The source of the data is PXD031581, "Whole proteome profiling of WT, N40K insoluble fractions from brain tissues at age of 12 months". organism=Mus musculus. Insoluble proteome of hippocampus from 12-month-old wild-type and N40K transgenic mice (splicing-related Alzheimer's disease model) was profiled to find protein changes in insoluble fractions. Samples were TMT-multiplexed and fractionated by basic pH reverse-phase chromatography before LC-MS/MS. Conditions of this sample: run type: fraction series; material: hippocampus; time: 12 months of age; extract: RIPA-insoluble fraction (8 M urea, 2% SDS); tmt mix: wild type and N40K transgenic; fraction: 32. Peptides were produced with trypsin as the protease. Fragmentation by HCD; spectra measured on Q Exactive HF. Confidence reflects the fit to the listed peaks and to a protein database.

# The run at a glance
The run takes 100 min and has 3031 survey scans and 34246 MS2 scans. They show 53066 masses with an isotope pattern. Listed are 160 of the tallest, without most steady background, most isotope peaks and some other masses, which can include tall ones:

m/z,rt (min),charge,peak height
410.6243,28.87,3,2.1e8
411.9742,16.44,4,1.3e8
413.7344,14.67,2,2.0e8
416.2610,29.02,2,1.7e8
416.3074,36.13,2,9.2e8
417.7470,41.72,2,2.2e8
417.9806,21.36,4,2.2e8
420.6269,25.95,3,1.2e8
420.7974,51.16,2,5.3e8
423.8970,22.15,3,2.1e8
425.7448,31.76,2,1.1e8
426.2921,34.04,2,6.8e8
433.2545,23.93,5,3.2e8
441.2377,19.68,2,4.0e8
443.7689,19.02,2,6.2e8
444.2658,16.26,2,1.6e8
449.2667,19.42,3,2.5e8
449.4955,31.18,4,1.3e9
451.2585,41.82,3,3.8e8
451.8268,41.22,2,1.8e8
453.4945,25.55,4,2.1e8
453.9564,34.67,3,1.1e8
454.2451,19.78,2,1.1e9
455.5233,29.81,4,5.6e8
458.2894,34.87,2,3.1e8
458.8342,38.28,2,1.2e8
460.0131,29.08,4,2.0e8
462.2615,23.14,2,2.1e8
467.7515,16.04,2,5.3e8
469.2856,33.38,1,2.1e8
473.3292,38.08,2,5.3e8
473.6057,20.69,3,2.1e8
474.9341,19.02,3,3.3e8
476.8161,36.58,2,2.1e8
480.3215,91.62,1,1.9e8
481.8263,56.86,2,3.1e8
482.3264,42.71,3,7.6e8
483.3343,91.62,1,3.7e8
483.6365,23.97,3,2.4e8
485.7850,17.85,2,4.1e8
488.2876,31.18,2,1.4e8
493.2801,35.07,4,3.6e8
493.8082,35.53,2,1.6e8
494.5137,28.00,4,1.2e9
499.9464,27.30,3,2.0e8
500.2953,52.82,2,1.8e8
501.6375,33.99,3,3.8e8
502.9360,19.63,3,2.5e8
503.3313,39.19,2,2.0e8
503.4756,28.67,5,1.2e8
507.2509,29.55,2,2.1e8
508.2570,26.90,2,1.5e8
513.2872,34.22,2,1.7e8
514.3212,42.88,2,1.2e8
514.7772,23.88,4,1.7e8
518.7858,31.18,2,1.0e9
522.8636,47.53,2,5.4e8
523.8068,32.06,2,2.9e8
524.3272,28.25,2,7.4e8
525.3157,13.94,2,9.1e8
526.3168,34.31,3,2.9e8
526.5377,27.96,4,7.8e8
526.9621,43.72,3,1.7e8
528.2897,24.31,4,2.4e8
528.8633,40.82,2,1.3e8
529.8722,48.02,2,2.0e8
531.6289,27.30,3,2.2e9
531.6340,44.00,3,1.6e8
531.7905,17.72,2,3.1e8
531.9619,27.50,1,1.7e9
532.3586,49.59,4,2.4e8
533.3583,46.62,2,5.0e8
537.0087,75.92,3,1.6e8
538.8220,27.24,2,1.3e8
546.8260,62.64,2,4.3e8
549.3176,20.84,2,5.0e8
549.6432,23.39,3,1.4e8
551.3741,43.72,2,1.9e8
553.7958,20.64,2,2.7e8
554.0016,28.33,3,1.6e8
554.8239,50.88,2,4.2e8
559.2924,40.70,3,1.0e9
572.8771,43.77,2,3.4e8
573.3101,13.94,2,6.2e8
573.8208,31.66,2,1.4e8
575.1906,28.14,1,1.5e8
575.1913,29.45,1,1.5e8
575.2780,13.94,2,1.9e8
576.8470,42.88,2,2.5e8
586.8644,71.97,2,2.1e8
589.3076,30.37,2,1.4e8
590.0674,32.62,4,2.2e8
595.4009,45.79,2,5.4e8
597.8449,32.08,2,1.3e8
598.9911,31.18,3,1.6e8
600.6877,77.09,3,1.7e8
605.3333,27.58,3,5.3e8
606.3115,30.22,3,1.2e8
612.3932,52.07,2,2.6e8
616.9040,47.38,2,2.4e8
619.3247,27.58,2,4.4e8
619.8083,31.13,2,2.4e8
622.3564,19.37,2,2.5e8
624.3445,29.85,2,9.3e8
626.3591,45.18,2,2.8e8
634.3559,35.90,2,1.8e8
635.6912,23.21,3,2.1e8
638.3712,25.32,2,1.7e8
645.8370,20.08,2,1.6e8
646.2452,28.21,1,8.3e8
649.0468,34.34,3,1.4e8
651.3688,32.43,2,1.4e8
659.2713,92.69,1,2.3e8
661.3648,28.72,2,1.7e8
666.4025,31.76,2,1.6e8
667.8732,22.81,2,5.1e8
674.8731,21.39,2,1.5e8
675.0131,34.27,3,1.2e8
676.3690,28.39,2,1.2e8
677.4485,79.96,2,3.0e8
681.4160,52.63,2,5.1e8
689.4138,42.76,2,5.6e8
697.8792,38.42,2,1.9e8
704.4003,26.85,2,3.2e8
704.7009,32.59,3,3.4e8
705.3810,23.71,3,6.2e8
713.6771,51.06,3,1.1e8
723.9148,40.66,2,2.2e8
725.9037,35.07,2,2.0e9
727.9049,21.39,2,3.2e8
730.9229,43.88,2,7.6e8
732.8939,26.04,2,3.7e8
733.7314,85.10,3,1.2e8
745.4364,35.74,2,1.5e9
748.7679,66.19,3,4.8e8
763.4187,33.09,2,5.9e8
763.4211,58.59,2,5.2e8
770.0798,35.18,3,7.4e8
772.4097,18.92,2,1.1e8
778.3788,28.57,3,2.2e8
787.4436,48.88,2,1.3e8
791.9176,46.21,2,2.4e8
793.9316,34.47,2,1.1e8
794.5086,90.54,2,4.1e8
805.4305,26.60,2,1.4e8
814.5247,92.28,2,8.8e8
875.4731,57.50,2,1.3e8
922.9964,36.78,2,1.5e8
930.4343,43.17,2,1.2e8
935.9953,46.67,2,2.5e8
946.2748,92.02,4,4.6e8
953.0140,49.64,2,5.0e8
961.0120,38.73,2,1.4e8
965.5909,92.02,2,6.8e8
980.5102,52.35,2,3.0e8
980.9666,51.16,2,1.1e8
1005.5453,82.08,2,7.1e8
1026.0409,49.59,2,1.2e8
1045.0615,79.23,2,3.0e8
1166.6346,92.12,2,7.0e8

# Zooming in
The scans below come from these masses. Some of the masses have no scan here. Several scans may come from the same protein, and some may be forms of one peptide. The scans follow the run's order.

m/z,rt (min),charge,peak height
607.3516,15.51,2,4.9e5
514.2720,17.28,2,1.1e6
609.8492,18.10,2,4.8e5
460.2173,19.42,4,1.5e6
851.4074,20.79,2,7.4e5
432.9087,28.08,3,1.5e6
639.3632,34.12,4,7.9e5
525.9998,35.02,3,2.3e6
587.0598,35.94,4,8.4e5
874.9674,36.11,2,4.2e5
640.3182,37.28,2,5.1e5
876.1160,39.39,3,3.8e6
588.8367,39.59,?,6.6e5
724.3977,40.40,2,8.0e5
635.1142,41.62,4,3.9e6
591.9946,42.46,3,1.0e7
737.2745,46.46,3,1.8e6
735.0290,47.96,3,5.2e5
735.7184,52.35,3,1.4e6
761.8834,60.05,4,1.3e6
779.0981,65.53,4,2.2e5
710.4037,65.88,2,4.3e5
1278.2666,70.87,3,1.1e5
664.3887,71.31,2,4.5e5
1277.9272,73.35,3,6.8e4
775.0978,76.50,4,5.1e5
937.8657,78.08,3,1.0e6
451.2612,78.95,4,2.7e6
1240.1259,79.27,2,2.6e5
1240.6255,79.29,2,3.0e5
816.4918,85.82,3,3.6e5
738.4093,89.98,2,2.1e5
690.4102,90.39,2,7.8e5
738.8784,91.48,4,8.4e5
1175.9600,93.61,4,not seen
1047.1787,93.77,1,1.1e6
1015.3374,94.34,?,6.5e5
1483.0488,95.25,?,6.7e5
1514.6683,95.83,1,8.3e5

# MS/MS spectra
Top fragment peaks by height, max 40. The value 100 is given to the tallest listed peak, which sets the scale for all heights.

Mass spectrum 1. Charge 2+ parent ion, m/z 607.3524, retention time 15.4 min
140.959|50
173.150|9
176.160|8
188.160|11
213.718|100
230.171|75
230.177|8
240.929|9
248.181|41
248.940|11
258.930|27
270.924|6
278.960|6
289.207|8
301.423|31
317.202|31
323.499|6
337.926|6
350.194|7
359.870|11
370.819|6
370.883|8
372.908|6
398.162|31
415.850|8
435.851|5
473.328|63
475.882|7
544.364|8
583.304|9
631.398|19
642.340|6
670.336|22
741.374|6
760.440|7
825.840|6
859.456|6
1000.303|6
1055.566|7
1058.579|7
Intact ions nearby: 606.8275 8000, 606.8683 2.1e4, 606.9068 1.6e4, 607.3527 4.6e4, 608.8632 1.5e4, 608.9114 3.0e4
Ranked matches:
* (tmt)-SHESAPK(tmt) (prob. 99%)
Fragment assignments: 473.328 = y(2) | 544.364 = y(3) | 631.398 = y(4) | 760.440 = y(5) | 317.202 = b(1) | 583.304 = b(3) | 670.336 = b(4) | 741.374 = b(5) | 289.207 = a(1) | 642.340 = a(4) | 230.171 = intact tag

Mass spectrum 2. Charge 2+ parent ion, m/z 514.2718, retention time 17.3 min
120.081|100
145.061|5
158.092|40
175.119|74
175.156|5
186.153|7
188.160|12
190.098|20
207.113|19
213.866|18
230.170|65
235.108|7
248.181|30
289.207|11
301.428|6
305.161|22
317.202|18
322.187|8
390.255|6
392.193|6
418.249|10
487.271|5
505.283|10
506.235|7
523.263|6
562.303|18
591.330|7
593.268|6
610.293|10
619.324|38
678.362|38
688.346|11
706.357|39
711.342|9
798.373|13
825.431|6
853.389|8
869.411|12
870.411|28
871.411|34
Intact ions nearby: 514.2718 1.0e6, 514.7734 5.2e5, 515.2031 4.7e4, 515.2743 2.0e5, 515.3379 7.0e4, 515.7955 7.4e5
Ranked matches:
* (tmt)-STSGGSFR (prob. 99%)
Fragment assignments: 175.119 = y(1) | 322.187 = y(2) | 523.263 = y(5) | 610.293 = y(6) | 711.342 = y(7) | 317.202 = b(1) | 418.249 = b(2) | 505.283 = b(3) | 562.303 = b(4) | 619.324 = b(5) | 706.357 = b(6) | 158.092 = y(1)-NH3 | 305.161 = y(2)-NH3 | 392.193 = y(3)-NH3 | 506.235 = y(5)-NH3 | 593.268 = y(6)-NH3 | 487.271 = b(3)-H2O | 688.346 = b(6)-H2O | 289.207 = a(1) | 390.255 = a(2) | 591.330 = a(5) | 678.362 = a(6) | 145.061 = int. SG | 207.113 = int. SF-CO | 235.108 = int. SF | 120.081 = Imm-F | 230.170 = intact tag

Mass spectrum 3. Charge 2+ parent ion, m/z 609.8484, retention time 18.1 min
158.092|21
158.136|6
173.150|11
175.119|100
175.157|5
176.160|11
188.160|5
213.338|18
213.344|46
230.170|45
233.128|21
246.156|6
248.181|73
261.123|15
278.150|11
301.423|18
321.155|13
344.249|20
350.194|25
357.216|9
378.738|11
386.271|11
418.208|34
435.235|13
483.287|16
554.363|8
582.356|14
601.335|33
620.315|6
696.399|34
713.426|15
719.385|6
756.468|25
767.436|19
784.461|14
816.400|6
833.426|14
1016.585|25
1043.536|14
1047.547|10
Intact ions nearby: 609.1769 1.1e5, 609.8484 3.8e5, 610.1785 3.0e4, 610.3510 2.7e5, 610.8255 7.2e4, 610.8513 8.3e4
Ranked matches:
* (tmt)-RNVNAPYR (prob. 99%)
Fragment assignments: 175.119 = y(1) | 435.235 = y(3) | 620.315 = y(5) | 719.385 = y(6) | 833.426 = y(7) | 386.271 = b(1) | 713.426 = b(4) | 357.216 = b(4)++ | 784.461 = b(5) | 158.092 = y(1)-NH3 | 321.155 = y(2)-NH3 | 418.208 = y(3)-NH3 | 816.400 = y(7)-NH3 | 483.287 = b(2)-NH3 | 582.356 = b(3)-NH3 | 696.399 = b(4)-NH3 | 767.436 = b(5)-NH3 | 756.468 = a(5) | 601.335 = p-NH3++ | 233.128 = int. PY-CO | 261.123 = int. PY | 230.170 = intact tag

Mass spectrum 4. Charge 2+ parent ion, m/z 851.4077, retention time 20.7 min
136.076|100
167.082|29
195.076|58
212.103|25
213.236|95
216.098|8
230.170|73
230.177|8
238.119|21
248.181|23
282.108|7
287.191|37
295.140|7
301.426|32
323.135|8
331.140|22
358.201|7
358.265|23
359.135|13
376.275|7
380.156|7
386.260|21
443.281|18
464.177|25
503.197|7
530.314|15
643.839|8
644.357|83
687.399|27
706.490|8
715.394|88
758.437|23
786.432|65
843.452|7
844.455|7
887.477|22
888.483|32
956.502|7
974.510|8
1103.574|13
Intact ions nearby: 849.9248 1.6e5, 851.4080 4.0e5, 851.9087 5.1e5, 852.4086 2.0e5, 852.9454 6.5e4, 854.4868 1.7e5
Ranked matches:
* (tmt)-NVSLEDSGTYAC(cam)R isolated at M+1 (prob. 30%)
Fragment assignments: 443.281 = b(2) | 530.314 = b(3) | 887.477 = b(6) | 974.510 = b(7) | 956.502 = b(7)-H2O | 136.076 = Imm-Y | 230.170 = intact tag | 888.483 = b(6) isotope

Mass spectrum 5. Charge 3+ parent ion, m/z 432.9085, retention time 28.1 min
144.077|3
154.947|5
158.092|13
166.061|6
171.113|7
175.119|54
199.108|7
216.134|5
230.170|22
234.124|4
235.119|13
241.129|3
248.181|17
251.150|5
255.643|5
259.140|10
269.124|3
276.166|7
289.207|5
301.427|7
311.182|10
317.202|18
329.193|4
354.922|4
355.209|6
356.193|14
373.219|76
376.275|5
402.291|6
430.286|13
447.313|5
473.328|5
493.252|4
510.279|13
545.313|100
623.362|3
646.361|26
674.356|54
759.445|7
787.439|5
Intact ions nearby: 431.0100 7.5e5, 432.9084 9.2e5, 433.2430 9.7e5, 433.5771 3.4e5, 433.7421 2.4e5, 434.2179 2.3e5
Ranked matches:
* (tmt)-SLDEIHPTR (prob. 99%)
Fragment assignments: 175.119 = y(1) | 276.166 = y(2) | 373.219 = y(3) | 510.279 = y(4) | 255.643 = y(4)++ | 623.362 = y(5) | 317.202 = b(1) | 430.286 = b(2) | 545.313 = b(3) | 674.356 = b(4) | 787.439 = b(5) | 158.092 = y(1)-NH3 | 259.140 = y(2)-NH3 | 355.209 = y(3)-H2O | 356.193 = y(3)-NH3 | 493.252 = y(4)-NH3 | 289.207 = a(1) | 402.291 = a(2) | 646.361 = a(4) | 759.445 = a(5) | 171.113 = int. PT-CO | 199.108 = int. PT | 235.119 = int. HP | 251.150 = int. IH | 230.170 = intact tag

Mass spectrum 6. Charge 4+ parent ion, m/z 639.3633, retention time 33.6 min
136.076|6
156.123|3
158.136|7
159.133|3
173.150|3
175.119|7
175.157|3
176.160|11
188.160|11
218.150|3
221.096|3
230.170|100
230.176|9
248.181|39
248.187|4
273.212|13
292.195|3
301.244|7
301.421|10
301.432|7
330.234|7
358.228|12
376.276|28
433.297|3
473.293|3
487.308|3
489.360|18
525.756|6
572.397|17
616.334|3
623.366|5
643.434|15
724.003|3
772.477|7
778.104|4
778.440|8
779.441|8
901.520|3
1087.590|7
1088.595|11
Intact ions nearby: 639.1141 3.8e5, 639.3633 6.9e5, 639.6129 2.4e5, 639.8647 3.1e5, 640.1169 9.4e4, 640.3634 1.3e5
Ranked matches:
* (tmt)-QK(tmt)EEEEK(tmt)EEAM(ox)LK(tmt) isolated at M+1 (prob. 75%)
Fragment assignments: 376.276 = y(1) | 489.360 = y(2) | 358.228 = b(1) | 616.334 = b(6)++ | 572.397 = y(3)-CH4SO | 643.434 = y(4)-CH4SO | 772.477 = y(5)-CH4SO | 901.520 = y(6)-CH4SO | 330.234 = a(1) | 230.170 = intact tag

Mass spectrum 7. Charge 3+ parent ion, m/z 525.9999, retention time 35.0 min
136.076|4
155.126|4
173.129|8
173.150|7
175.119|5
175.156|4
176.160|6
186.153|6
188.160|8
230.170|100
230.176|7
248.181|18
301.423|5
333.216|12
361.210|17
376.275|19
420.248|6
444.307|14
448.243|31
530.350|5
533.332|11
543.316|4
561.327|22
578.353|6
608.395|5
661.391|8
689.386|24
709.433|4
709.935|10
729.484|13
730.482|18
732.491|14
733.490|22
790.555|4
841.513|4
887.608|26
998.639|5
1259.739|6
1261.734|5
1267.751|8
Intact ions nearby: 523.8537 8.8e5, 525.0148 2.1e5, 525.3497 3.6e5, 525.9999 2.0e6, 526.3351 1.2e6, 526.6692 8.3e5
Ranked matches:
* (tmt)-MSIQPGK(tmt)K(tmt) (prob. 99%)
Fragment assignments: 376.275 = y(1) | 790.555 = y(3) | 887.608 = y(4) | 444.307 = y(4)++ | 608.395 = y(7)++ | 361.210 = b(1) | 448.243 = b(2) | 561.327 = b(3) | 689.386 = b(4) | 998.639 = y(5)-NH3 | 543.316 = b(3)-H2O | 333.216 = a(1) | 420.248 = a(2) | 533.332 = a(3) | 661.391 = a(4) | 230.170 = intact tag

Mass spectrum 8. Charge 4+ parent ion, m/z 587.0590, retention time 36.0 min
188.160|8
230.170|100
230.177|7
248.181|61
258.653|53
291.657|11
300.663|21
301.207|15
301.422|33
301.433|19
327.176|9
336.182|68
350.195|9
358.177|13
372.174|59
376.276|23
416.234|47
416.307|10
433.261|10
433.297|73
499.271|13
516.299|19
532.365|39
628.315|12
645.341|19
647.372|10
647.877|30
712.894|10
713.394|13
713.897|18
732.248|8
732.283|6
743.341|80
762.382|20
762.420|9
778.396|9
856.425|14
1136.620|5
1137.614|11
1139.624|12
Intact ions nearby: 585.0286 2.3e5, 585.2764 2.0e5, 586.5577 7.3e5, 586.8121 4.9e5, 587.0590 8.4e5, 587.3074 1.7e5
Ranked matches: no reliable match

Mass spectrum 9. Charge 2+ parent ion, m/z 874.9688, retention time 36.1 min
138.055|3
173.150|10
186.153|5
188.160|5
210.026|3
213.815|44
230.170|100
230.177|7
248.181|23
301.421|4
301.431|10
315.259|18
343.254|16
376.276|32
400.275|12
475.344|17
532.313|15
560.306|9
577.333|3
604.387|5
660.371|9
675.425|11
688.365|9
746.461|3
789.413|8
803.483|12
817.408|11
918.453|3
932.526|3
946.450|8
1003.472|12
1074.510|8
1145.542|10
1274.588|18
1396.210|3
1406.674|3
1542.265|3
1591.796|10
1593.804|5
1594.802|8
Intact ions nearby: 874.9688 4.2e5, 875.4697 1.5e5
Ranked matches:
* (tmt)-LGC(cam)QEEGAAEVK(tmt) (prob. 99%)
Fragment assignments: 376.276 = y(1) | 475.344 = y(2) | 604.387 = y(3) | 675.425 = y(4) | 746.461 = y(5) | 803.483 = y(6) | 932.526 = y(7) | 1406.674 = y(11) | 343.254 = b(1) | 400.275 = b(2) | 560.306 = b(3) | 688.365 = b(4) | 817.408 = b(5) | 946.450 = b(6) | 1003.472 = b(7) | 1074.510 = b(8) | 1145.542 = b(9) | 1274.588 = b(10) | 315.259 = a(1) | 532.313 = a(3) | 660.371 = a(4) | 789.413 = a(5) | 918.453 = a(6) | 230.170 = intact tag

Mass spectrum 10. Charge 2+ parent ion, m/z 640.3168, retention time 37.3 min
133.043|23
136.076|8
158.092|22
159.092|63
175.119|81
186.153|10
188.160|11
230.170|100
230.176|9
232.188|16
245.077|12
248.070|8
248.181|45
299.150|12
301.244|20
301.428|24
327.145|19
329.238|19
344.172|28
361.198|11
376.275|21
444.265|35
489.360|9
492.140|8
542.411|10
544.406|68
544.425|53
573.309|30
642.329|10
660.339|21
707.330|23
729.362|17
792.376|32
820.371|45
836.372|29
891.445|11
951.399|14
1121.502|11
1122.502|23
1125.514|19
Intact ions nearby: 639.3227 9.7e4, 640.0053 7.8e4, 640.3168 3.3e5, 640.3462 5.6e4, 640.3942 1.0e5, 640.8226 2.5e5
Ranked matches:
* (tmt)-VDESC(cam)VWR (prob. 90%)
Fragment assignments: 175.119 = y(1) | 361.198 = y(2) | 707.330 = y(5) | 836.372 = y(6) | 951.399 = y(7) | 329.238 = b(1) | 444.265 = b(2) | 573.309 = b(3) | 660.339 = b(4) | 820.371 = b(5) | 158.092 = y(1)-NH3 | 344.172 = y(2)-NH3 | 642.329 = b(4)-H2O | 301.244 = a(1) | 792.376 = a(5) | 245.077 = int. DE | 248.070 = int. SC(cam) | 492.140 = int. DESC(cam) | 133.043 = Imm-C(cam) | 159.092 = Imm-W | 230.170 = intact tag

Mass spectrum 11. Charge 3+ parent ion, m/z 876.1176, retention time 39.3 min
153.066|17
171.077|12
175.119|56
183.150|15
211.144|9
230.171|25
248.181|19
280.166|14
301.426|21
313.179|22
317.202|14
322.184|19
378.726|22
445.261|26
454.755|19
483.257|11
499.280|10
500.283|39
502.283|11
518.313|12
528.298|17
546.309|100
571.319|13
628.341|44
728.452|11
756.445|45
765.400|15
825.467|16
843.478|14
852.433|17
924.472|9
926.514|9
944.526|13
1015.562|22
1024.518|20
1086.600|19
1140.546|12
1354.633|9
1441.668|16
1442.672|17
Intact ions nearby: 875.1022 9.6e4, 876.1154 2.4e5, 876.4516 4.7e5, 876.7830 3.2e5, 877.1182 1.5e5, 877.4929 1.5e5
Ranked matches:
* (tmt)-SQTPLSTAAVSSQDTASHGAPLDR (prob. 99%)
Fragment assignments: 175.119 = y(1) | 500.283 = y(4) | 571.319 = y(5) | 628.341 = y(6) | 765.400 = y(7) | 852.433 = y(8) | 1024.518 = y(10) | 1354.633 = y(13) | 1441.668 = y(14) | 317.202 = b(1) | 445.261 = b(2) | 546.309 = b(3) | 756.445 = b(5) | 843.478 = b(6) | 944.526 = b(7) | 1015.562 = b(8) | 1086.600 = b(9) | 483.257 = y(4)-NH3 | 528.298 = b(3)-H2O | 825.467 = b(6)-H2O | 926.514 = b(7)-H2O | 518.313 = a(3) | 728.452 = a(5) | 183.150 = int. PL-CO | 211.144 = int. PL | 230.171 = intact tag | 1442.672 = y(14) isotope

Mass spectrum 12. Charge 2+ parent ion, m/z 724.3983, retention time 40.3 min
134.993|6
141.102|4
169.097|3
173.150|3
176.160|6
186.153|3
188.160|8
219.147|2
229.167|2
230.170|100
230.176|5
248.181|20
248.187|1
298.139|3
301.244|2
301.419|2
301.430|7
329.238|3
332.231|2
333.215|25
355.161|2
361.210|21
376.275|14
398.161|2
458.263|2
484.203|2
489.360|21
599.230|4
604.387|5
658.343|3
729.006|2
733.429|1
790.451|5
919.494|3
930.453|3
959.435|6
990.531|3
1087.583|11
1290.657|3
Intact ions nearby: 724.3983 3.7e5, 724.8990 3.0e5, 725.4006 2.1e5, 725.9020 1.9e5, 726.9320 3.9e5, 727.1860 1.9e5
Ranked matches:
* (tmt)-MPAEGEDLK(tmt) (prob. 99%)
Fragment assignments: 376.275 = y(1) | 489.360 = y(2) | 604.387 = y(3) | 733.429 = y(4) | 790.451 = y(5) | 919.494 = y(6) | 990.531 = y(7) | 1087.583 = y(8) | 361.210 = b(1) | 458.263 = b(2) | 658.343 = b(4) | 959.435 = b(7) | 333.215 = a(1) | 298.139 = int. PAE | 355.161 = int. PAEG | 484.203 = int. PAEGE | 599.230 = int. PAEGED | 230.170 = intact tag

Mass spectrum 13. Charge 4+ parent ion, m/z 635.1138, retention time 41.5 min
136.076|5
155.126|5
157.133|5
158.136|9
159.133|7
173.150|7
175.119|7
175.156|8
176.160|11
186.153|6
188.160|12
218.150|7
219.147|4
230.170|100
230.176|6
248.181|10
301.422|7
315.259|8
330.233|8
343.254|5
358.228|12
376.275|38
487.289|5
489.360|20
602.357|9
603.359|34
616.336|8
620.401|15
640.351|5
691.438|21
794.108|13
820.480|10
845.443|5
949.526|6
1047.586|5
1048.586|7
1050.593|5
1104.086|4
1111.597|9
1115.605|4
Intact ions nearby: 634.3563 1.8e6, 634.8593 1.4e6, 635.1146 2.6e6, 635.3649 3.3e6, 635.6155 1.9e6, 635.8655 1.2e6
Ranked matches:
* (tmt)-QK(tmt)EEEEK(tmt)EEAMLK(tmt) (prob. 99%)
Fragment assignments: 376.275 = y(1) | 489.360 = y(2) | 620.401 = y(3) | 691.438 = y(4) | 820.480 = y(5) | 949.526 = y(6) | 358.228 = b(1) | 487.289 = b(4)++ | 616.336 = b(6)++ | 330.233 = a(1) | 230.170 = intact tag

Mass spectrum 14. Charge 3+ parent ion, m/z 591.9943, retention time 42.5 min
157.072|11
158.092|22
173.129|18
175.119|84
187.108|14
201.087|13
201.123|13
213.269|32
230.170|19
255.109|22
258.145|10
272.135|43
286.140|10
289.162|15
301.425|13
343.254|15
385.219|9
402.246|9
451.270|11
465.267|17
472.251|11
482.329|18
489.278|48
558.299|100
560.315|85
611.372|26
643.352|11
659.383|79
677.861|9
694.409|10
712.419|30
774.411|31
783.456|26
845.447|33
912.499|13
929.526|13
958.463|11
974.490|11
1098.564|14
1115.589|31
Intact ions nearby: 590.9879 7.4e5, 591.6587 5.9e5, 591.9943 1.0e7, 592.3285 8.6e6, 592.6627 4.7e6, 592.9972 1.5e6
Ranked matches:
* (tmt)-LRETAEADVASLNR (prob. 99%)
Fragment assignments: 175.119 = y(1) | 289.162 = y(2) | 402.246 = y(3) | 489.278 = y(4) | 560.315 = y(5) | 659.383 = y(6) | 774.411 = y(7) | 845.447 = y(8) | 974.490 = y(9) | 343.254 = b(1) | 929.526 = b(6) | 465.267 = b(6)++ | 1115.589 = b(8) | 558.299 = b(8)++ | 643.352 = b(10)++ | 158.092 = y(1)-NH3 | 272.135 = y(2)-NH3 | 385.219 = y(3)-NH3 | 472.251 = y(4)-NH3 | 482.329 = b(2)-NH3 | 611.372 = b(3)-NH3 | 712.419 = b(4)-NH3 | 783.456 = b(5)-NH3 | 912.499 = b(6)-NH3 | 1098.564 = b(8)-NH3 | 677.861 = b(11)-H2O++ | 173.129 = int. SL-CO | 201.087 = int. AE | 201.123 = int. SL | 258.145 = int. VAS | 286.140 = int. ADV | 230.170 = intact tag

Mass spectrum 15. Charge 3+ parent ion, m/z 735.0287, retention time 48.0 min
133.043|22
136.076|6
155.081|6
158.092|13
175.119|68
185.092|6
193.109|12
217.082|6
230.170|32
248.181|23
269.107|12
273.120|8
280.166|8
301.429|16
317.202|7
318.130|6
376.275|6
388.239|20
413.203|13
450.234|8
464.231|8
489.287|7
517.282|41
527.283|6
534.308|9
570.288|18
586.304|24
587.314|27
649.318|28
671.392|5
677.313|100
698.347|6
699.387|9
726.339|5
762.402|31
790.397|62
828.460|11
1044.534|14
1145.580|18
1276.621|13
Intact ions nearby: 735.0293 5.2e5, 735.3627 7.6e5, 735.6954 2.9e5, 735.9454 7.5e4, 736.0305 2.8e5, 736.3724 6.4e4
Ranked matches:
* (tmt)-SAEC(cam)LHMTSELQPSLDR (prob. 99%)
Fragment assignments: 175.119 = y(1) | 587.314 = y(5) | 828.460 = y(7) | 1044.534 = y(9) | 1145.580 = y(10) | 1276.621 = y(11) | 317.202 = b(1) | 388.239 = b(2) | 517.282 = b(3) | 677.313 = b(4) | 790.397 = b(5) | 464.231 = b(6)++ | 158.092 = y(1)-NH3 | 273.120 = y(2)-NH3 | 570.288 = y(5)-NH3 | 698.347 = y(6)-NH3 | 489.287 = a(3) | 649.318 = a(4) | 762.402 = a(5) | 185.092 = int. PS | 217.082 = int. SE | 269.107 = int. HM | 318.130 = int. TSE | 413.203 = int. PSLD | 133.043 = Imm-C(cam) | 230.170 = intact tag

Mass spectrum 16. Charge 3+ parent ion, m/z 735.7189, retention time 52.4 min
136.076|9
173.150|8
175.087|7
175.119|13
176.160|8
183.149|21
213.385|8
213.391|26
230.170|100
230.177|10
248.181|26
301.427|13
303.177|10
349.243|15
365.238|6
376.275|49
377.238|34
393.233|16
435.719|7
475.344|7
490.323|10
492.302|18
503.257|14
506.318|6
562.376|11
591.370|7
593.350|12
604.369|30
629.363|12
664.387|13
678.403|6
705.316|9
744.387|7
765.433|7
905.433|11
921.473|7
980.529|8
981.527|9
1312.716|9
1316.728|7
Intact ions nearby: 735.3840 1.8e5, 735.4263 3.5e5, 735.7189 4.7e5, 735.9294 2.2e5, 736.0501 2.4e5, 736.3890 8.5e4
Ranked matches:
* (tmt)-YVHN(deam)GC(cam)PILDEDSVK(tmt) (prob. 95%)
* (tmt)-YVHNGC(cam)PILDEDSVK(tmt) isolated at M+1 (prob. 5%)
A deamidated peptide is hard to tell from a heavier isotope of the unmodified one.
Fragment assignments (top candidate): 376.275 = y(1) | 475.344 = y(2) | 562.376 = y(3) | 921.473 = y(6) | 393.233 = b(1) | 492.302 = b(2) | 629.363 = b(3) | 744.387 = b(4) | 365.238 = a(1) | 136.076 = Imm-Y | 230.170 = intact tag

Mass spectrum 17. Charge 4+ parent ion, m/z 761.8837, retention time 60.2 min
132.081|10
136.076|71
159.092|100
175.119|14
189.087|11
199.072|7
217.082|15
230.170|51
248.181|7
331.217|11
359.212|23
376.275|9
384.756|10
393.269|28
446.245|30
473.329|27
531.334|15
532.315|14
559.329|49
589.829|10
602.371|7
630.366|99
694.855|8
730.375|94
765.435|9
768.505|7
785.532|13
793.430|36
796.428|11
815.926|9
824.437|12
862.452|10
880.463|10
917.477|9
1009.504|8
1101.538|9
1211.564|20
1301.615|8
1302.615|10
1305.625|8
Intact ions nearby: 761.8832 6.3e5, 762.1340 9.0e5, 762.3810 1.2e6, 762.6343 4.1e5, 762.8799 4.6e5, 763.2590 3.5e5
Ranked matches:
* (tmt)-ESLAYSESDWGPSLDDYDRRPK(tmt) (prob. 99%)
Fragment assignments: 376.275 = y(1) | 473.329 = y(2) | 785.532 = y(4) | 393.269 = y(4)++ | 532.315 = y(6)++ | 589.829 = y(7)++ | 824.437 = y(12)++ | 917.477 = y(13)++ | 359.212 = b(1) | 446.245 = b(2) | 559.329 = b(3) | 630.366 = b(4) | 793.430 = b(5) | 880.463 = b(6) | 1009.504 = b(7) | 1211.564 = b(9) | 768.505 = y(4)-NH3 | 384.756 = y(4)-NH3++ | 815.926 = y(12)-NH3++ | 862.452 = b(6)-H2O | 331.217 = a(1) | 531.334 = a(3) | 602.371 = a(4) | 765.435 = a(5) | 189.087 = int. SE-CO | 199.072 = int. SE-H2O | 217.082 = int. SE | 136.076 = Imm-Y | 159.092 = Imm-W | 230.170 = intact tag

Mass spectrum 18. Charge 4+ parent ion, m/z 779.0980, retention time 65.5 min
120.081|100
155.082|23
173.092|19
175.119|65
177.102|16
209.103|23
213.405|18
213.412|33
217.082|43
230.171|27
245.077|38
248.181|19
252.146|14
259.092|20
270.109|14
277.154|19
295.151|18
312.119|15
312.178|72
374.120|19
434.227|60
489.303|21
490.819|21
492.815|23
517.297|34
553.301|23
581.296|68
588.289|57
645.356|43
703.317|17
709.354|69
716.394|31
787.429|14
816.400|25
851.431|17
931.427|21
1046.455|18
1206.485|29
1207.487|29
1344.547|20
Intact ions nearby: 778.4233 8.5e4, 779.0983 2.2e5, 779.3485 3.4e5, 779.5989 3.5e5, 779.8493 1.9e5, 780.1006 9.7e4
Ranked matches:
* (tmt)-M(ox)GFQAATDEEAVGFAHC(cam)DDLDFEHR (prob. 99%)
Fragment assignments: 175.119 = y(1) | 312.178 = y(2) | 588.289 = y(4) | 703.317 = y(5) | 816.400 = y(6) | 931.427 = y(7) | 1046.455 = y(8) | 1206.485 = y(9) | 434.227 = b(2) | 581.296 = b(3) | 709.354 = b(4) | 851.431 = b(6) | 295.151 = y(2)-NH3 | 517.297 = b(3)-CH4SO | 645.356 = b(4)-CH4SO | 716.394 = b(5)-CH4SO | 787.429 = b(6)-CH4SO | 553.301 = a(3) | 155.082 = int. AT-H2O | 173.092 = int. AT | 209.103 = int. AH | 217.082 = int. TD | 245.077 = int. DE | 259.092 = int. EE | 374.120 = int. DEE | 120.081 = Imm-F | 230.171 = intact tag | 1207.487 = y(9) isotope

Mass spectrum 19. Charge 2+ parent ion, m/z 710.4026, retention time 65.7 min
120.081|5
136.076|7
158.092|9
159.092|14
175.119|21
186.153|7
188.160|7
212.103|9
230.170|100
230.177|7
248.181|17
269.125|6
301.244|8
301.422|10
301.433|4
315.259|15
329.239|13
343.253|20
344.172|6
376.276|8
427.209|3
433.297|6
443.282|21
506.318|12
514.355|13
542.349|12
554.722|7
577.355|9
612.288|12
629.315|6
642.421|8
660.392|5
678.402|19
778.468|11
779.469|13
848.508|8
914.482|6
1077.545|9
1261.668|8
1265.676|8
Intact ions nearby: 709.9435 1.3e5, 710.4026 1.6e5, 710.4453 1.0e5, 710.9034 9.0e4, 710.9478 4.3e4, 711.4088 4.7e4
Ranked matches:
* (tmt)-LYATLGPNWR (prob. 99%)
Fragment assignments: 175.119 = y(1) | 629.315 = y(5) | 914.482 = y(8) | 1077.545 = y(9) | 343.253 = b(1) | 506.318 = b(2) | 577.355 = b(3) | 678.402 = b(4) | 848.508 = b(6) | 158.092 = y(1)-NH3 | 344.172 = y(2)-NH3 | 612.288 = y(5)-NH3 | 660.392 = b(4)-H2O | 315.259 = a(1) | 269.125 = int. GPN | 136.076 = Imm-Y | 159.092 = Imm-W | 230.170 = intact tag

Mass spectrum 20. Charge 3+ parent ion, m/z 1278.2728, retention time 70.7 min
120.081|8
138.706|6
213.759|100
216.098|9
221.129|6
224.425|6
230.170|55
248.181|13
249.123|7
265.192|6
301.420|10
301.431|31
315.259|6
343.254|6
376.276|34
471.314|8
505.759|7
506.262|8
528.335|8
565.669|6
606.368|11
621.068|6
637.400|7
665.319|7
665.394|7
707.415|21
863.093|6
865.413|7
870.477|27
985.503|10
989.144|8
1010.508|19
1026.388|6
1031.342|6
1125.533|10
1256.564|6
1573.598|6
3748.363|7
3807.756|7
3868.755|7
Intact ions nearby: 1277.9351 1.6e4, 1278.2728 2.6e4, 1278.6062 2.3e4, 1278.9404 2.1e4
Ranked matches:
* (tmt)-IQGHSEEN(deam)GFITFSQYSSESDTTADYTTEK(tmt) isolated at M+1 (prob. 90%)
Fragment assignments: 376.276 = y(1) | 606.368 = y(3) | 707.415 = y(4) | 870.477 = y(5) | 985.503 = y(6) | 343.254 = b(1) | 471.314 = b(2) | 528.335 = b(3) | 665.394 = b(4) | 1010.508 = b(7) | 505.759 = b(7)++ | 1125.533 = b(8) | 665.319 = b(10)++ | 315.259 = a(1) | 637.400 = a(4) | 120.081 = Imm-F | 230.170 = intact tag | 506.262 = b(7)++ isotope

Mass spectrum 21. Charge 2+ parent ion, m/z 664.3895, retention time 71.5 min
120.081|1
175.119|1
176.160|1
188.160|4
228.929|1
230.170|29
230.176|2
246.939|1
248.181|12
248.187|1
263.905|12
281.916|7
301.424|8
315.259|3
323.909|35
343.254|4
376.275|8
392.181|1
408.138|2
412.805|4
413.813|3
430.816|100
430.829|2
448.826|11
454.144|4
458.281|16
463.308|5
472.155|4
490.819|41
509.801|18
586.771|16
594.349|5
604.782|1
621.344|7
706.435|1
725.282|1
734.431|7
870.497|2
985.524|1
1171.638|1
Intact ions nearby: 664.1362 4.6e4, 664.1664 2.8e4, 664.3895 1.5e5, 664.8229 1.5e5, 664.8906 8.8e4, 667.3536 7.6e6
Ranked matches:
* (tmt)-LDYLMSK(tmt) (prob. 90%)
Fragment assignments: 376.275 = y(1) | 463.308 = y(2) | 594.349 = y(3) | 870.497 = y(5) | 985.524 = y(6) | 343.254 = b(1) | 458.281 = b(2) | 621.344 = b(3) | 734.431 = b(4) | 315.259 = a(1) | 706.435 = a(4) | 230.170 = intact tag

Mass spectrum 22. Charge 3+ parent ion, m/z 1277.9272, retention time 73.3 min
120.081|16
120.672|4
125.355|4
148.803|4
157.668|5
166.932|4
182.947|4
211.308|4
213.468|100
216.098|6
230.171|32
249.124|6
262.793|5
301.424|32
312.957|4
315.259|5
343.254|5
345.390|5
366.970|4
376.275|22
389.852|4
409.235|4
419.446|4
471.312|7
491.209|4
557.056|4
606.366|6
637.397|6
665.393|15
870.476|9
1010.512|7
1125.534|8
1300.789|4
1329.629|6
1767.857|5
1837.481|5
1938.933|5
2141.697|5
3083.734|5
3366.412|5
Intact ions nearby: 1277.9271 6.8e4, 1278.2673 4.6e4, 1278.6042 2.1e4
Ranked matches:
* (tmt)-IQGHSEEN(deam)GFITFSQYSSESDTTADYTTEK(tmt) (prob. 90%)
Fragment assignments: 376.275 = y(1) | 606.366 = y(3) | 870.476 = y(5) | 343.254 = b(1) | 471.312 = b(2) | 665.393 = b(4) | 1010.512 = b(7) | 1125.534 = b(8) | 1329.629 = b(10) | 315.259 = a(1) | 637.397 = a(4) | 120.081 = Imm-F | 230.171 = intact tag

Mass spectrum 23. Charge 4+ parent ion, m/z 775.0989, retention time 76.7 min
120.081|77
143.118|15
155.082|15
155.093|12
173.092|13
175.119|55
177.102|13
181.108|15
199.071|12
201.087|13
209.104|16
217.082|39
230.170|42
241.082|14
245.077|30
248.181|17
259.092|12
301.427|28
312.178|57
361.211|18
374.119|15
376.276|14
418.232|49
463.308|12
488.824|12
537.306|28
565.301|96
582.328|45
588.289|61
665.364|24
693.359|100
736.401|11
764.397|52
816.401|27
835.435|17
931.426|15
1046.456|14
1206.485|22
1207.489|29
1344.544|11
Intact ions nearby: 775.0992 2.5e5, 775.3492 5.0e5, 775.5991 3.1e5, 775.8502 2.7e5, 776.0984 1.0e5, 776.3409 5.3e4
Compared with scan 18, this peptide measures about 16.00 Da lighter. Shared peaks include that scan's y(1), y(2), y(4), y(6), y(7), y(8) and y(9). Shifted by that mass: scan 18's b(2) to 418.232, b(3) to 565.301, b(4) to 693.359, b(6) to 835.435.
Ranked matches:
* (tmt)-MGFQAATDEEAVGFAHC(cam)DDLDFEHR (prob. 99%)
Fragment assignments: 175.119 = y(1) | 312.178 = y(2) | 588.289 = y(4) | 816.401 = y(6) | 931.426 = y(7) | 1046.456 = y(8) | 1206.485 = y(9) | 361.211 = b(1) | 418.232 = b(2) | 565.301 = b(3) | 693.359 = b(4) | 764.397 = b(5) | 835.435 = b(6) | 537.306 = a(3) | 665.364 = a(4) | 736.401 = a(5) | 155.082 = int. AT-H2O | 173.092 = int. AT | 181.108 = int. AH-CO | 199.071 = int. TD-H2O | 201.087 = int. EA | 209.104 = int. AH | 217.082 = int. TD | 241.082 = int. EE-H2O | 245.077 = int. DE | 259.092 = int. EE | 374.119 = int. DEE | 120.081 = Imm-F | 230.170 = intact tag | 1207.489 = y(9) isotope

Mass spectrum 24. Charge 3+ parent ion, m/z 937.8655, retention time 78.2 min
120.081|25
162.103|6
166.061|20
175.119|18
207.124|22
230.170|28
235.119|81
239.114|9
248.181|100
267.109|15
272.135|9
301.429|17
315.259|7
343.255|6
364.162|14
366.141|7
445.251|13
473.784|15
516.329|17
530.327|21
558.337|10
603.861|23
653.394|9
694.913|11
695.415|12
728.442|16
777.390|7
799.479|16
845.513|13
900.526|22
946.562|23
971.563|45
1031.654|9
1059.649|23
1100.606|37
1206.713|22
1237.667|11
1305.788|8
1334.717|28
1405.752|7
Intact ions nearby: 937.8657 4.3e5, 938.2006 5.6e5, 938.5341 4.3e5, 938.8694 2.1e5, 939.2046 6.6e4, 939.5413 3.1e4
Ranked matches:
* (tmt)-IMSK(tmt)IWVQEGLDMRMVIFR isolated at M+1 (prob. 60%)
Fragment assignments: 175.119 = y(1) | 1237.667 = y(10) | 343.255 = b(1) | 1031.654 = b(5) | 516.329 = b(5)++ | 315.259 = a(1) | 120.081 = Imm-F | 230.170 = intact tag

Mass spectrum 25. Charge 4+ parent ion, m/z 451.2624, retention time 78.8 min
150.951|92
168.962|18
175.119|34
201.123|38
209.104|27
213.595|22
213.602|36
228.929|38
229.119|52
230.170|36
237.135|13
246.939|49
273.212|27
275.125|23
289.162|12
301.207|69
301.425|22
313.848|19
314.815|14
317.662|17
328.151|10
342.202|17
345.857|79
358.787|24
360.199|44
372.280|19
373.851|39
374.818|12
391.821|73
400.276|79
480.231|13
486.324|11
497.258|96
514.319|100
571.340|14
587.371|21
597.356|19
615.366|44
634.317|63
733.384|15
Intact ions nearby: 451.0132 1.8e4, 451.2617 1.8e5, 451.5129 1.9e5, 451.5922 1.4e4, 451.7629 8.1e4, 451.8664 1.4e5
Ranked matches:
* (tmt)-AVNTILDLVHHANR (prob. 99%)
Fragment assignments: 175.119 = y(1) | 289.162 = y(2) | 360.199 = y(3) | 497.258 = y(4) | 634.317 = y(5) | 317.662 = y(5)++ | 733.384 = y(6) | 301.207 = b(1) | 400.276 = b(2) | 514.319 = b(3) | 615.366 = b(4) | 480.231 = y(4)-NH3 | 597.356 = b(4)-H2O | 273.212 = a(1) | 372.280 = a(2) | 486.324 = a(3) | 587.371 = a(4) | 201.123 = int. LD-CO | 209.104 = int. HA | 229.119 = int. LD | 237.135 = int. VH | 275.125 = int. HH | 342.202 = int. ILD | 230.170 = intact tag

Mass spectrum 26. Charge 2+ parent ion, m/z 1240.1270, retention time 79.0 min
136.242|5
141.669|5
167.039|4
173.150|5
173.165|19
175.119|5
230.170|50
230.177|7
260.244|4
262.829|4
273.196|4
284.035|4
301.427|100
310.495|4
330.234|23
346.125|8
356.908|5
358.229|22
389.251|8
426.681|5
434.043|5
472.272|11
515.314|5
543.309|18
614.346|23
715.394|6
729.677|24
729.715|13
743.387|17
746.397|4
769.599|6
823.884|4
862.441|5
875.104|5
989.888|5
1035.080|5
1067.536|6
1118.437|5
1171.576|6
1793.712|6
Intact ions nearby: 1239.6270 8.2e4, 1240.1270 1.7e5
Ranked matches:
* (tmt)-QNAAEQNANQIFSVSEEITR isolated at M+1 (prob. 85%)
Fragment assignments: 175.119 = y(1) | 389.251 = y(3) | 1067.536 = y(9) | 358.229 = b(1) | 472.272 = b(2) | 543.309 = b(3) | 614.346 = b(4) | 743.387 = b(5) | 330.234 = a(1) | 515.314 = a(3) | 715.394 = a(5) | 346.125 = int. SEE | 230.170 = intact tag

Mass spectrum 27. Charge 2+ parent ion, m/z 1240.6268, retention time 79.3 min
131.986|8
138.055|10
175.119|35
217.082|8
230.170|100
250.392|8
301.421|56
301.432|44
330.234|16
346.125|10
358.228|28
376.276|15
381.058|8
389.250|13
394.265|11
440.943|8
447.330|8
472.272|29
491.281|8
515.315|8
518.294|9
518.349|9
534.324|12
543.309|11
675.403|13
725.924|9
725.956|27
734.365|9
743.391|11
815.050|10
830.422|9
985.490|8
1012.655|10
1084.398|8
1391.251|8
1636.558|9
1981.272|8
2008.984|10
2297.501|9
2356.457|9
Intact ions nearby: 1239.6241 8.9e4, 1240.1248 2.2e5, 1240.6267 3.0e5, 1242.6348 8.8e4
Ranked matches:
* (tmt)-QNAAEQNANQIFSVSEEITR isolated at M+2 (prob. 85%)
Fragment assignments: 175.119 = y(1) | 389.250 = y(3) | 518.294 = y(4) | 734.365 = y(6) | 358.228 = b(1) | 472.272 = b(2) | 543.309 = b(3) | 743.391 = b(5) | 985.490 = b(7) | 330.234 = a(1) | 515.315 = a(3) | 346.125 = int. SEE | 230.170 = intact tag

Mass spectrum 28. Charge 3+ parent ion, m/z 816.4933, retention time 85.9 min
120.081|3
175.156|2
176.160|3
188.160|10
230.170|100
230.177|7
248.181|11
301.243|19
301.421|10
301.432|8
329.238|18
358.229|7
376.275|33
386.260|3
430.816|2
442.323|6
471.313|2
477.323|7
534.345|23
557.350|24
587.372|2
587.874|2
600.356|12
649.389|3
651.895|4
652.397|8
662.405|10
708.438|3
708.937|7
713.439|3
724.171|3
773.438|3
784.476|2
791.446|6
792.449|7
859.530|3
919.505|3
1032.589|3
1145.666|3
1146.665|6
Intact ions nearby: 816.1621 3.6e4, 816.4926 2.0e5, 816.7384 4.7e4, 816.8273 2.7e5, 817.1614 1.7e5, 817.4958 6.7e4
Ranked matches:
* (tmt)-VLDTK(tmt)WTLLQEQGTK(tmt) (prob. 90%)
Fragment assignments: 376.275 = y(1) | 477.323 = y(2) | 534.345 = y(3) | 662.405 = y(4) | 791.446 = y(5) | 919.505 = y(6) | 1032.589 = y(7) | 1145.666 = y(8) | 329.238 = b(1) | 442.323 = b(2) | 557.350 = b(3) | 651.895 = b(7)++ | 708.438 = b(8)++ | 773.438 = y(5)-H2O | 301.243 = a(1) | 230.170 = intact tag

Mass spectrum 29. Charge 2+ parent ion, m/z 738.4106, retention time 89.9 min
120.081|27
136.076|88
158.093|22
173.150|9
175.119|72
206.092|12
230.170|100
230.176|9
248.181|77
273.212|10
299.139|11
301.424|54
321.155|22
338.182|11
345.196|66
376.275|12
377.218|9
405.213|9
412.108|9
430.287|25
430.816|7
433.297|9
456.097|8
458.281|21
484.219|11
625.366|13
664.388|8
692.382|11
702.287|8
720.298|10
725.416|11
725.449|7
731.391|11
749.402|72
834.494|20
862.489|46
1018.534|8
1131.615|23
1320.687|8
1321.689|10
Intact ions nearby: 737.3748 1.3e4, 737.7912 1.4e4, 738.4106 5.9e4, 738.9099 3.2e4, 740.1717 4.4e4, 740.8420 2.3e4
Ranked matches:
* (tmt)-DLFSGIIYYR (prob. 99%)
Fragment assignments: 175.119 = y(1) | 338.182 = y(2) | 1018.534 = y(8) | 1131.615 = y(9) | 345.196 = b(1) | 458.281 = b(2) | 692.382 = b(4) | 749.402 = b(5) | 862.489 = b(6) | 158.093 = y(1)-NH3 | 321.155 = y(2)-NH3 | 484.219 = y(3)-NH3 | 731.391 = b(5)-H2O | 430.287 = a(2) | 664.388 = a(4) | 834.494 = a(6) | 405.213 = int. LFSG | 120.081 = Imm-F | 136.076 = Imm-Y | 230.170 = intact tag

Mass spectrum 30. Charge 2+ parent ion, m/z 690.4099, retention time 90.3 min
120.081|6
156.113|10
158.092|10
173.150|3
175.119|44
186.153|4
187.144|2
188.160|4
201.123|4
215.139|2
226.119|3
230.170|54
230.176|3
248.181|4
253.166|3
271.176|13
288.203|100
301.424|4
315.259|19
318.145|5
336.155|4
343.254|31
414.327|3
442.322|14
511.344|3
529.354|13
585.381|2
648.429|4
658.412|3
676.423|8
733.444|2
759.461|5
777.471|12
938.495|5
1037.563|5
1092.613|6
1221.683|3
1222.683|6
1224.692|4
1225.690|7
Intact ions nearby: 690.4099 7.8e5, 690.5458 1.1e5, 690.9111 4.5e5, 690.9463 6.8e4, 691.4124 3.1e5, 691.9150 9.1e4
Ranked matches:
* (tmt)-LVSFTLSDLR (prob. 99%)
Fragment assignments: 175.119 = y(1) | 288.203 = y(2) | 938.495 = y(8) | 1037.563 = y(9) | 343.254 = b(1) | 442.322 = b(2) | 529.354 = b(3) | 676.423 = b(4) | 777.471 = b(5) | 1092.613 = b(8) | 158.092 = y(1)-NH3 | 271.176 = y(2)-NH3 | 511.344 = b(3)-H2O | 658.412 = b(4)-H2O | 759.461 = b(5)-H2O | 315.259 = a(1) | 414.327 = a(2) | 648.429 = a(4) | 187.144 = int. TL-CO | 201.123 = int. LS | 215.139 = int. TL | 318.145 = int. SFT-H2O | 336.155 = int. SFT | 120.081 = Imm-F | 230.170 = intact tag

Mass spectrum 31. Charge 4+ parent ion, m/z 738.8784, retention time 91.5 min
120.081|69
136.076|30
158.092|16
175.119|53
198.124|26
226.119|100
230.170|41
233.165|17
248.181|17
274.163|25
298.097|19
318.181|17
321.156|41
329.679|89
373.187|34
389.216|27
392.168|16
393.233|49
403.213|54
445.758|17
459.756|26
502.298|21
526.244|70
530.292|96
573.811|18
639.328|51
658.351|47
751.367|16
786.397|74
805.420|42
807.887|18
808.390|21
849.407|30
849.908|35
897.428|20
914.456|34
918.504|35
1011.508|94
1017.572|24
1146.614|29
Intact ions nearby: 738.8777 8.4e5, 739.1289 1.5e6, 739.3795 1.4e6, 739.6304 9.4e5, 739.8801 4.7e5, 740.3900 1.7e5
Ranked matches:
* (tmt)-YHQFIVEC(cam)HGNTLLPQFLGMYR (prob. 99%)
Fragment assignments: 175.119 = y(1) | 526.244 = y(4) | 639.328 = y(5) | 786.397 = y(6) | 914.456 = y(7) | 1011.508 = y(8) | 393.233 = b(1) | 530.292 = b(2) | 658.351 = b(3) | 329.679 = b(3)++ | 805.420 = b(4) | 403.213 = b(4)++ | 918.504 = b(5) | 459.756 = b(5)++ | 1017.572 = b(6) | 1146.614 = b(7) | 573.811 = b(7)++ | 807.887 = b(11)++ | 158.092 = y(1)-NH3 | 321.156 = y(2)-NH3 | 897.428 = y(7)-NH3 | 849.407 = b(12)-H2O++ | 502.298 = a(2) | 198.124 = int. PQ-CO | 226.119 = int. PQ | 298.097 = int. C(cam)H | 318.181 = int. FLG | 373.187 = int. PQF | 389.216 = int. QFI | 120.081 = Imm-F | 136.076 = Imm-Y | 230.170 = intact tag | 808.390 = b(11)++ isotope | 849.908 = b(12)-H2O++ isotope

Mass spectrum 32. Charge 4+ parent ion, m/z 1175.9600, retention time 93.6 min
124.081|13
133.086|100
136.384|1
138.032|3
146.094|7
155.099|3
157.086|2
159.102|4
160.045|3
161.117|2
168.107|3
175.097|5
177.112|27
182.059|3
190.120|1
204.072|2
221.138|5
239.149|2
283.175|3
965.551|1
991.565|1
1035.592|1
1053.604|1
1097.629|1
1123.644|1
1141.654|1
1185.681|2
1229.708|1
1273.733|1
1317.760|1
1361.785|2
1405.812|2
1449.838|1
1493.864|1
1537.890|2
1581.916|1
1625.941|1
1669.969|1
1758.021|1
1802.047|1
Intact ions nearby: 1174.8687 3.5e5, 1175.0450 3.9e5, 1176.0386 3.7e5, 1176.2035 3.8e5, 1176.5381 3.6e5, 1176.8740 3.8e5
Ranked matches: not identified

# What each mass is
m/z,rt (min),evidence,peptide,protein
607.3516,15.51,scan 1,(tmt)-SHESAPK(tmt),Pip4k2b
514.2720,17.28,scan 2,(tmt)-STSGGSFR,"KRT5 of Homo sapiens (or a close relative), a contaminant"
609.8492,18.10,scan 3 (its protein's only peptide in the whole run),(tmt)-RNVNAPYR,Trpc4 (rests on one peptide)
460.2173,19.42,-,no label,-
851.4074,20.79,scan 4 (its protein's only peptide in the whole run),(tmt)-NVSLEDSGTYAC(cam)R isolated at M+1 (only a guess),"Flt1, if the peptide is right (rests on one peptide)"
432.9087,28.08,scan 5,(tmt)-SLDEIHPTR,Rims1
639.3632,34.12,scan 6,(tmt)-QK(tmt)EEEEK(tmt)EEAM(ox)LK(tmt) isolated at M+1 (uncertain),"Rims1, if the peptide is right"
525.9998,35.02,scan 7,(tmt)-MSIQPGK(tmt)K(tmt),Hecw2
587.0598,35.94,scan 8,no label,-
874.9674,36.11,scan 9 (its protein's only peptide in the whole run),(tmt)-LGC(cam)QEEGAAEVK(tmt),Grk5 (rests on one peptide)
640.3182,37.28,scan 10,(tmt)-VDESC(cam)VWR,Nemf
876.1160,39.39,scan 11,(tmt)-SQTPLSTAAVSSQDTASHGAPLDR,Rims1
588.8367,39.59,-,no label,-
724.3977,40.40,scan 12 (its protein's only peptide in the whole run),(tmt)-MPAEGEDLK(tmt),Flt1 (rests on one peptide)
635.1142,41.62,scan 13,(tmt)-QK(tmt)EEEEK(tmt)EEAMLK(tmt),Rims1
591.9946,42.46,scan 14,(tmt)-LRETAEADVASLNR,a variant or close relative of Tpm1
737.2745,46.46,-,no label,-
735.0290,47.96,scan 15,(tmt)-SAEC(cam)LHMTSELQPSLDR,Rims1
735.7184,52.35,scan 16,(tmt)-YVHN(deam)GC(cam)PILDEDSVK(tmt),Frem1
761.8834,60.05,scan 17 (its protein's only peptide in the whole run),(tmt)-ESLAYSESDWGPSLDDYDRRPK(tmt),Pak5 (rests on one peptide)
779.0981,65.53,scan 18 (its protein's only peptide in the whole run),(tmt)-M(ox)GFQAATDEEAVGFAHC(cam)DDLDFEHR,Slc32a1 (rests on one peptide)
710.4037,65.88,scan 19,(tmt)-LYATLGPNWR,Ralgps1
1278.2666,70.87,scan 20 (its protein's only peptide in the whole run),(tmt)-IQGHSEEN(deam)GFITFSQYSSESDTTADYTTEK(tmt) isolated at M+1,Pak5 (rests on one peptide)
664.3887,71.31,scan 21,(tmt)-LDYLMSK(tmt),Ralgps1
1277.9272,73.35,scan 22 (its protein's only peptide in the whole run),(tmt)-IQGHSEEN(deam)GFITFSQYSSESDTTADYTTEK(tmt),Pak5 (rests on one peptide)
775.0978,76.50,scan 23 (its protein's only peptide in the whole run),(tmt)-MGFQAATDEEAVGFAHC(cam)DDLDFEHR,Slc32a1 (rests on one peptide)
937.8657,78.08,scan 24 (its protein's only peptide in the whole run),(tmt)-IMSK(tmt)IWVQEGLDMRMVIFR isolated at M+1 (uncertain),"Pik3c2b, if the peptide is right (rests on one peptide)"
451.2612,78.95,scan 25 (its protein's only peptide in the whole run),(tmt)-AVNTILDLVHHANR,Cars2 (rests on one peptide)
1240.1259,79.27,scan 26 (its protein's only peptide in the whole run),(tmt)-QNAAEQNANQIFSVSEEITR isolated at M+1,Trpc4 (rests on one peptide)
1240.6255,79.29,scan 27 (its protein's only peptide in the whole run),(tmt)-QNAAEQNANQIFSVSEEITR isolated at M+2,Trpc4 (rests on one peptide)
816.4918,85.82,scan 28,(tmt)-VLDTK(tmt)WTLLQEQGTK(tmt),"KRT5 of Homo sapiens (or a close relative), a contaminant"
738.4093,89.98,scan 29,(tmt)-DLFSGIIYYR,Frem1
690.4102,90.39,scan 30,(tmt)-LVSFTLSDLR,Hecw2
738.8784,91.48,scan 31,(tmt)-YHQFIVEC(cam)HGNTLLPQFLGMYR,Pip4k2b
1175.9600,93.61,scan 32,no label,-
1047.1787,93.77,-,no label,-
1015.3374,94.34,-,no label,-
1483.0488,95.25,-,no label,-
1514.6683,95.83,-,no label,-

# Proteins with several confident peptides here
- Scans 1 and 31: 2 peptides of Phosphatidylinositol 5-phosphate 4-kinase type-2 beta (Pip4k2b, Q80XI4). These scans cover residues 167-188 and 353-359 of its 416 residues.
- Scans 2 and 28: 2 peptides of Keratin, type II cytoskeletal 5 (KRT5, P13647, Homo sapiens), a common contaminant. These scans cover residues 77-84 and 195-209 of its 590 residues.
- Scans 3, 26 and 27: 2 peptides of Short transient receptor potential channel 4 (Trpc4, Q9QUQ5). These scans cover residues 8-15 and 850-869 of its 974 residues.
- Scans 5, 11, 13 and 15: 4 peptides of Regulating synaptic membrane exocytosis protein 1 (Rims1, Q99NE5). These scans cover residues 43-55, 241-264, 812-820 and 866-882 of its 1463 residues. Scan 6 may belong here too.
- Scans 7 and 30: 2 peptides of E3 ubiquitin-protein ligase HECW2 (Hecw2, Q6I6G8). These scans cover residues 184-193 and 211-218 of its 1578 residues.
- Scans 16 and 29: 2 peptides of FRAS1-related extracellular matrix protein 1 (Frem1, Q684R7). These scans cover residues 97-111 and 596-605 of its 2191 residues.
- Scans 17, 20 and 22: 2 peptides of Serine/threonine-protein kinase PAK 5 (Pak5, Q8C015). These scans cover residues 116-145 and 248-269 of its 719 residues.
- Scans 19 and 21: 2 peptides of Ras-specific guanine nucleotide-releasing factor RalGPS1 (Ralgps1, A2AR50). These scans cover residues 174-180 and 420-429 of its 585 residues.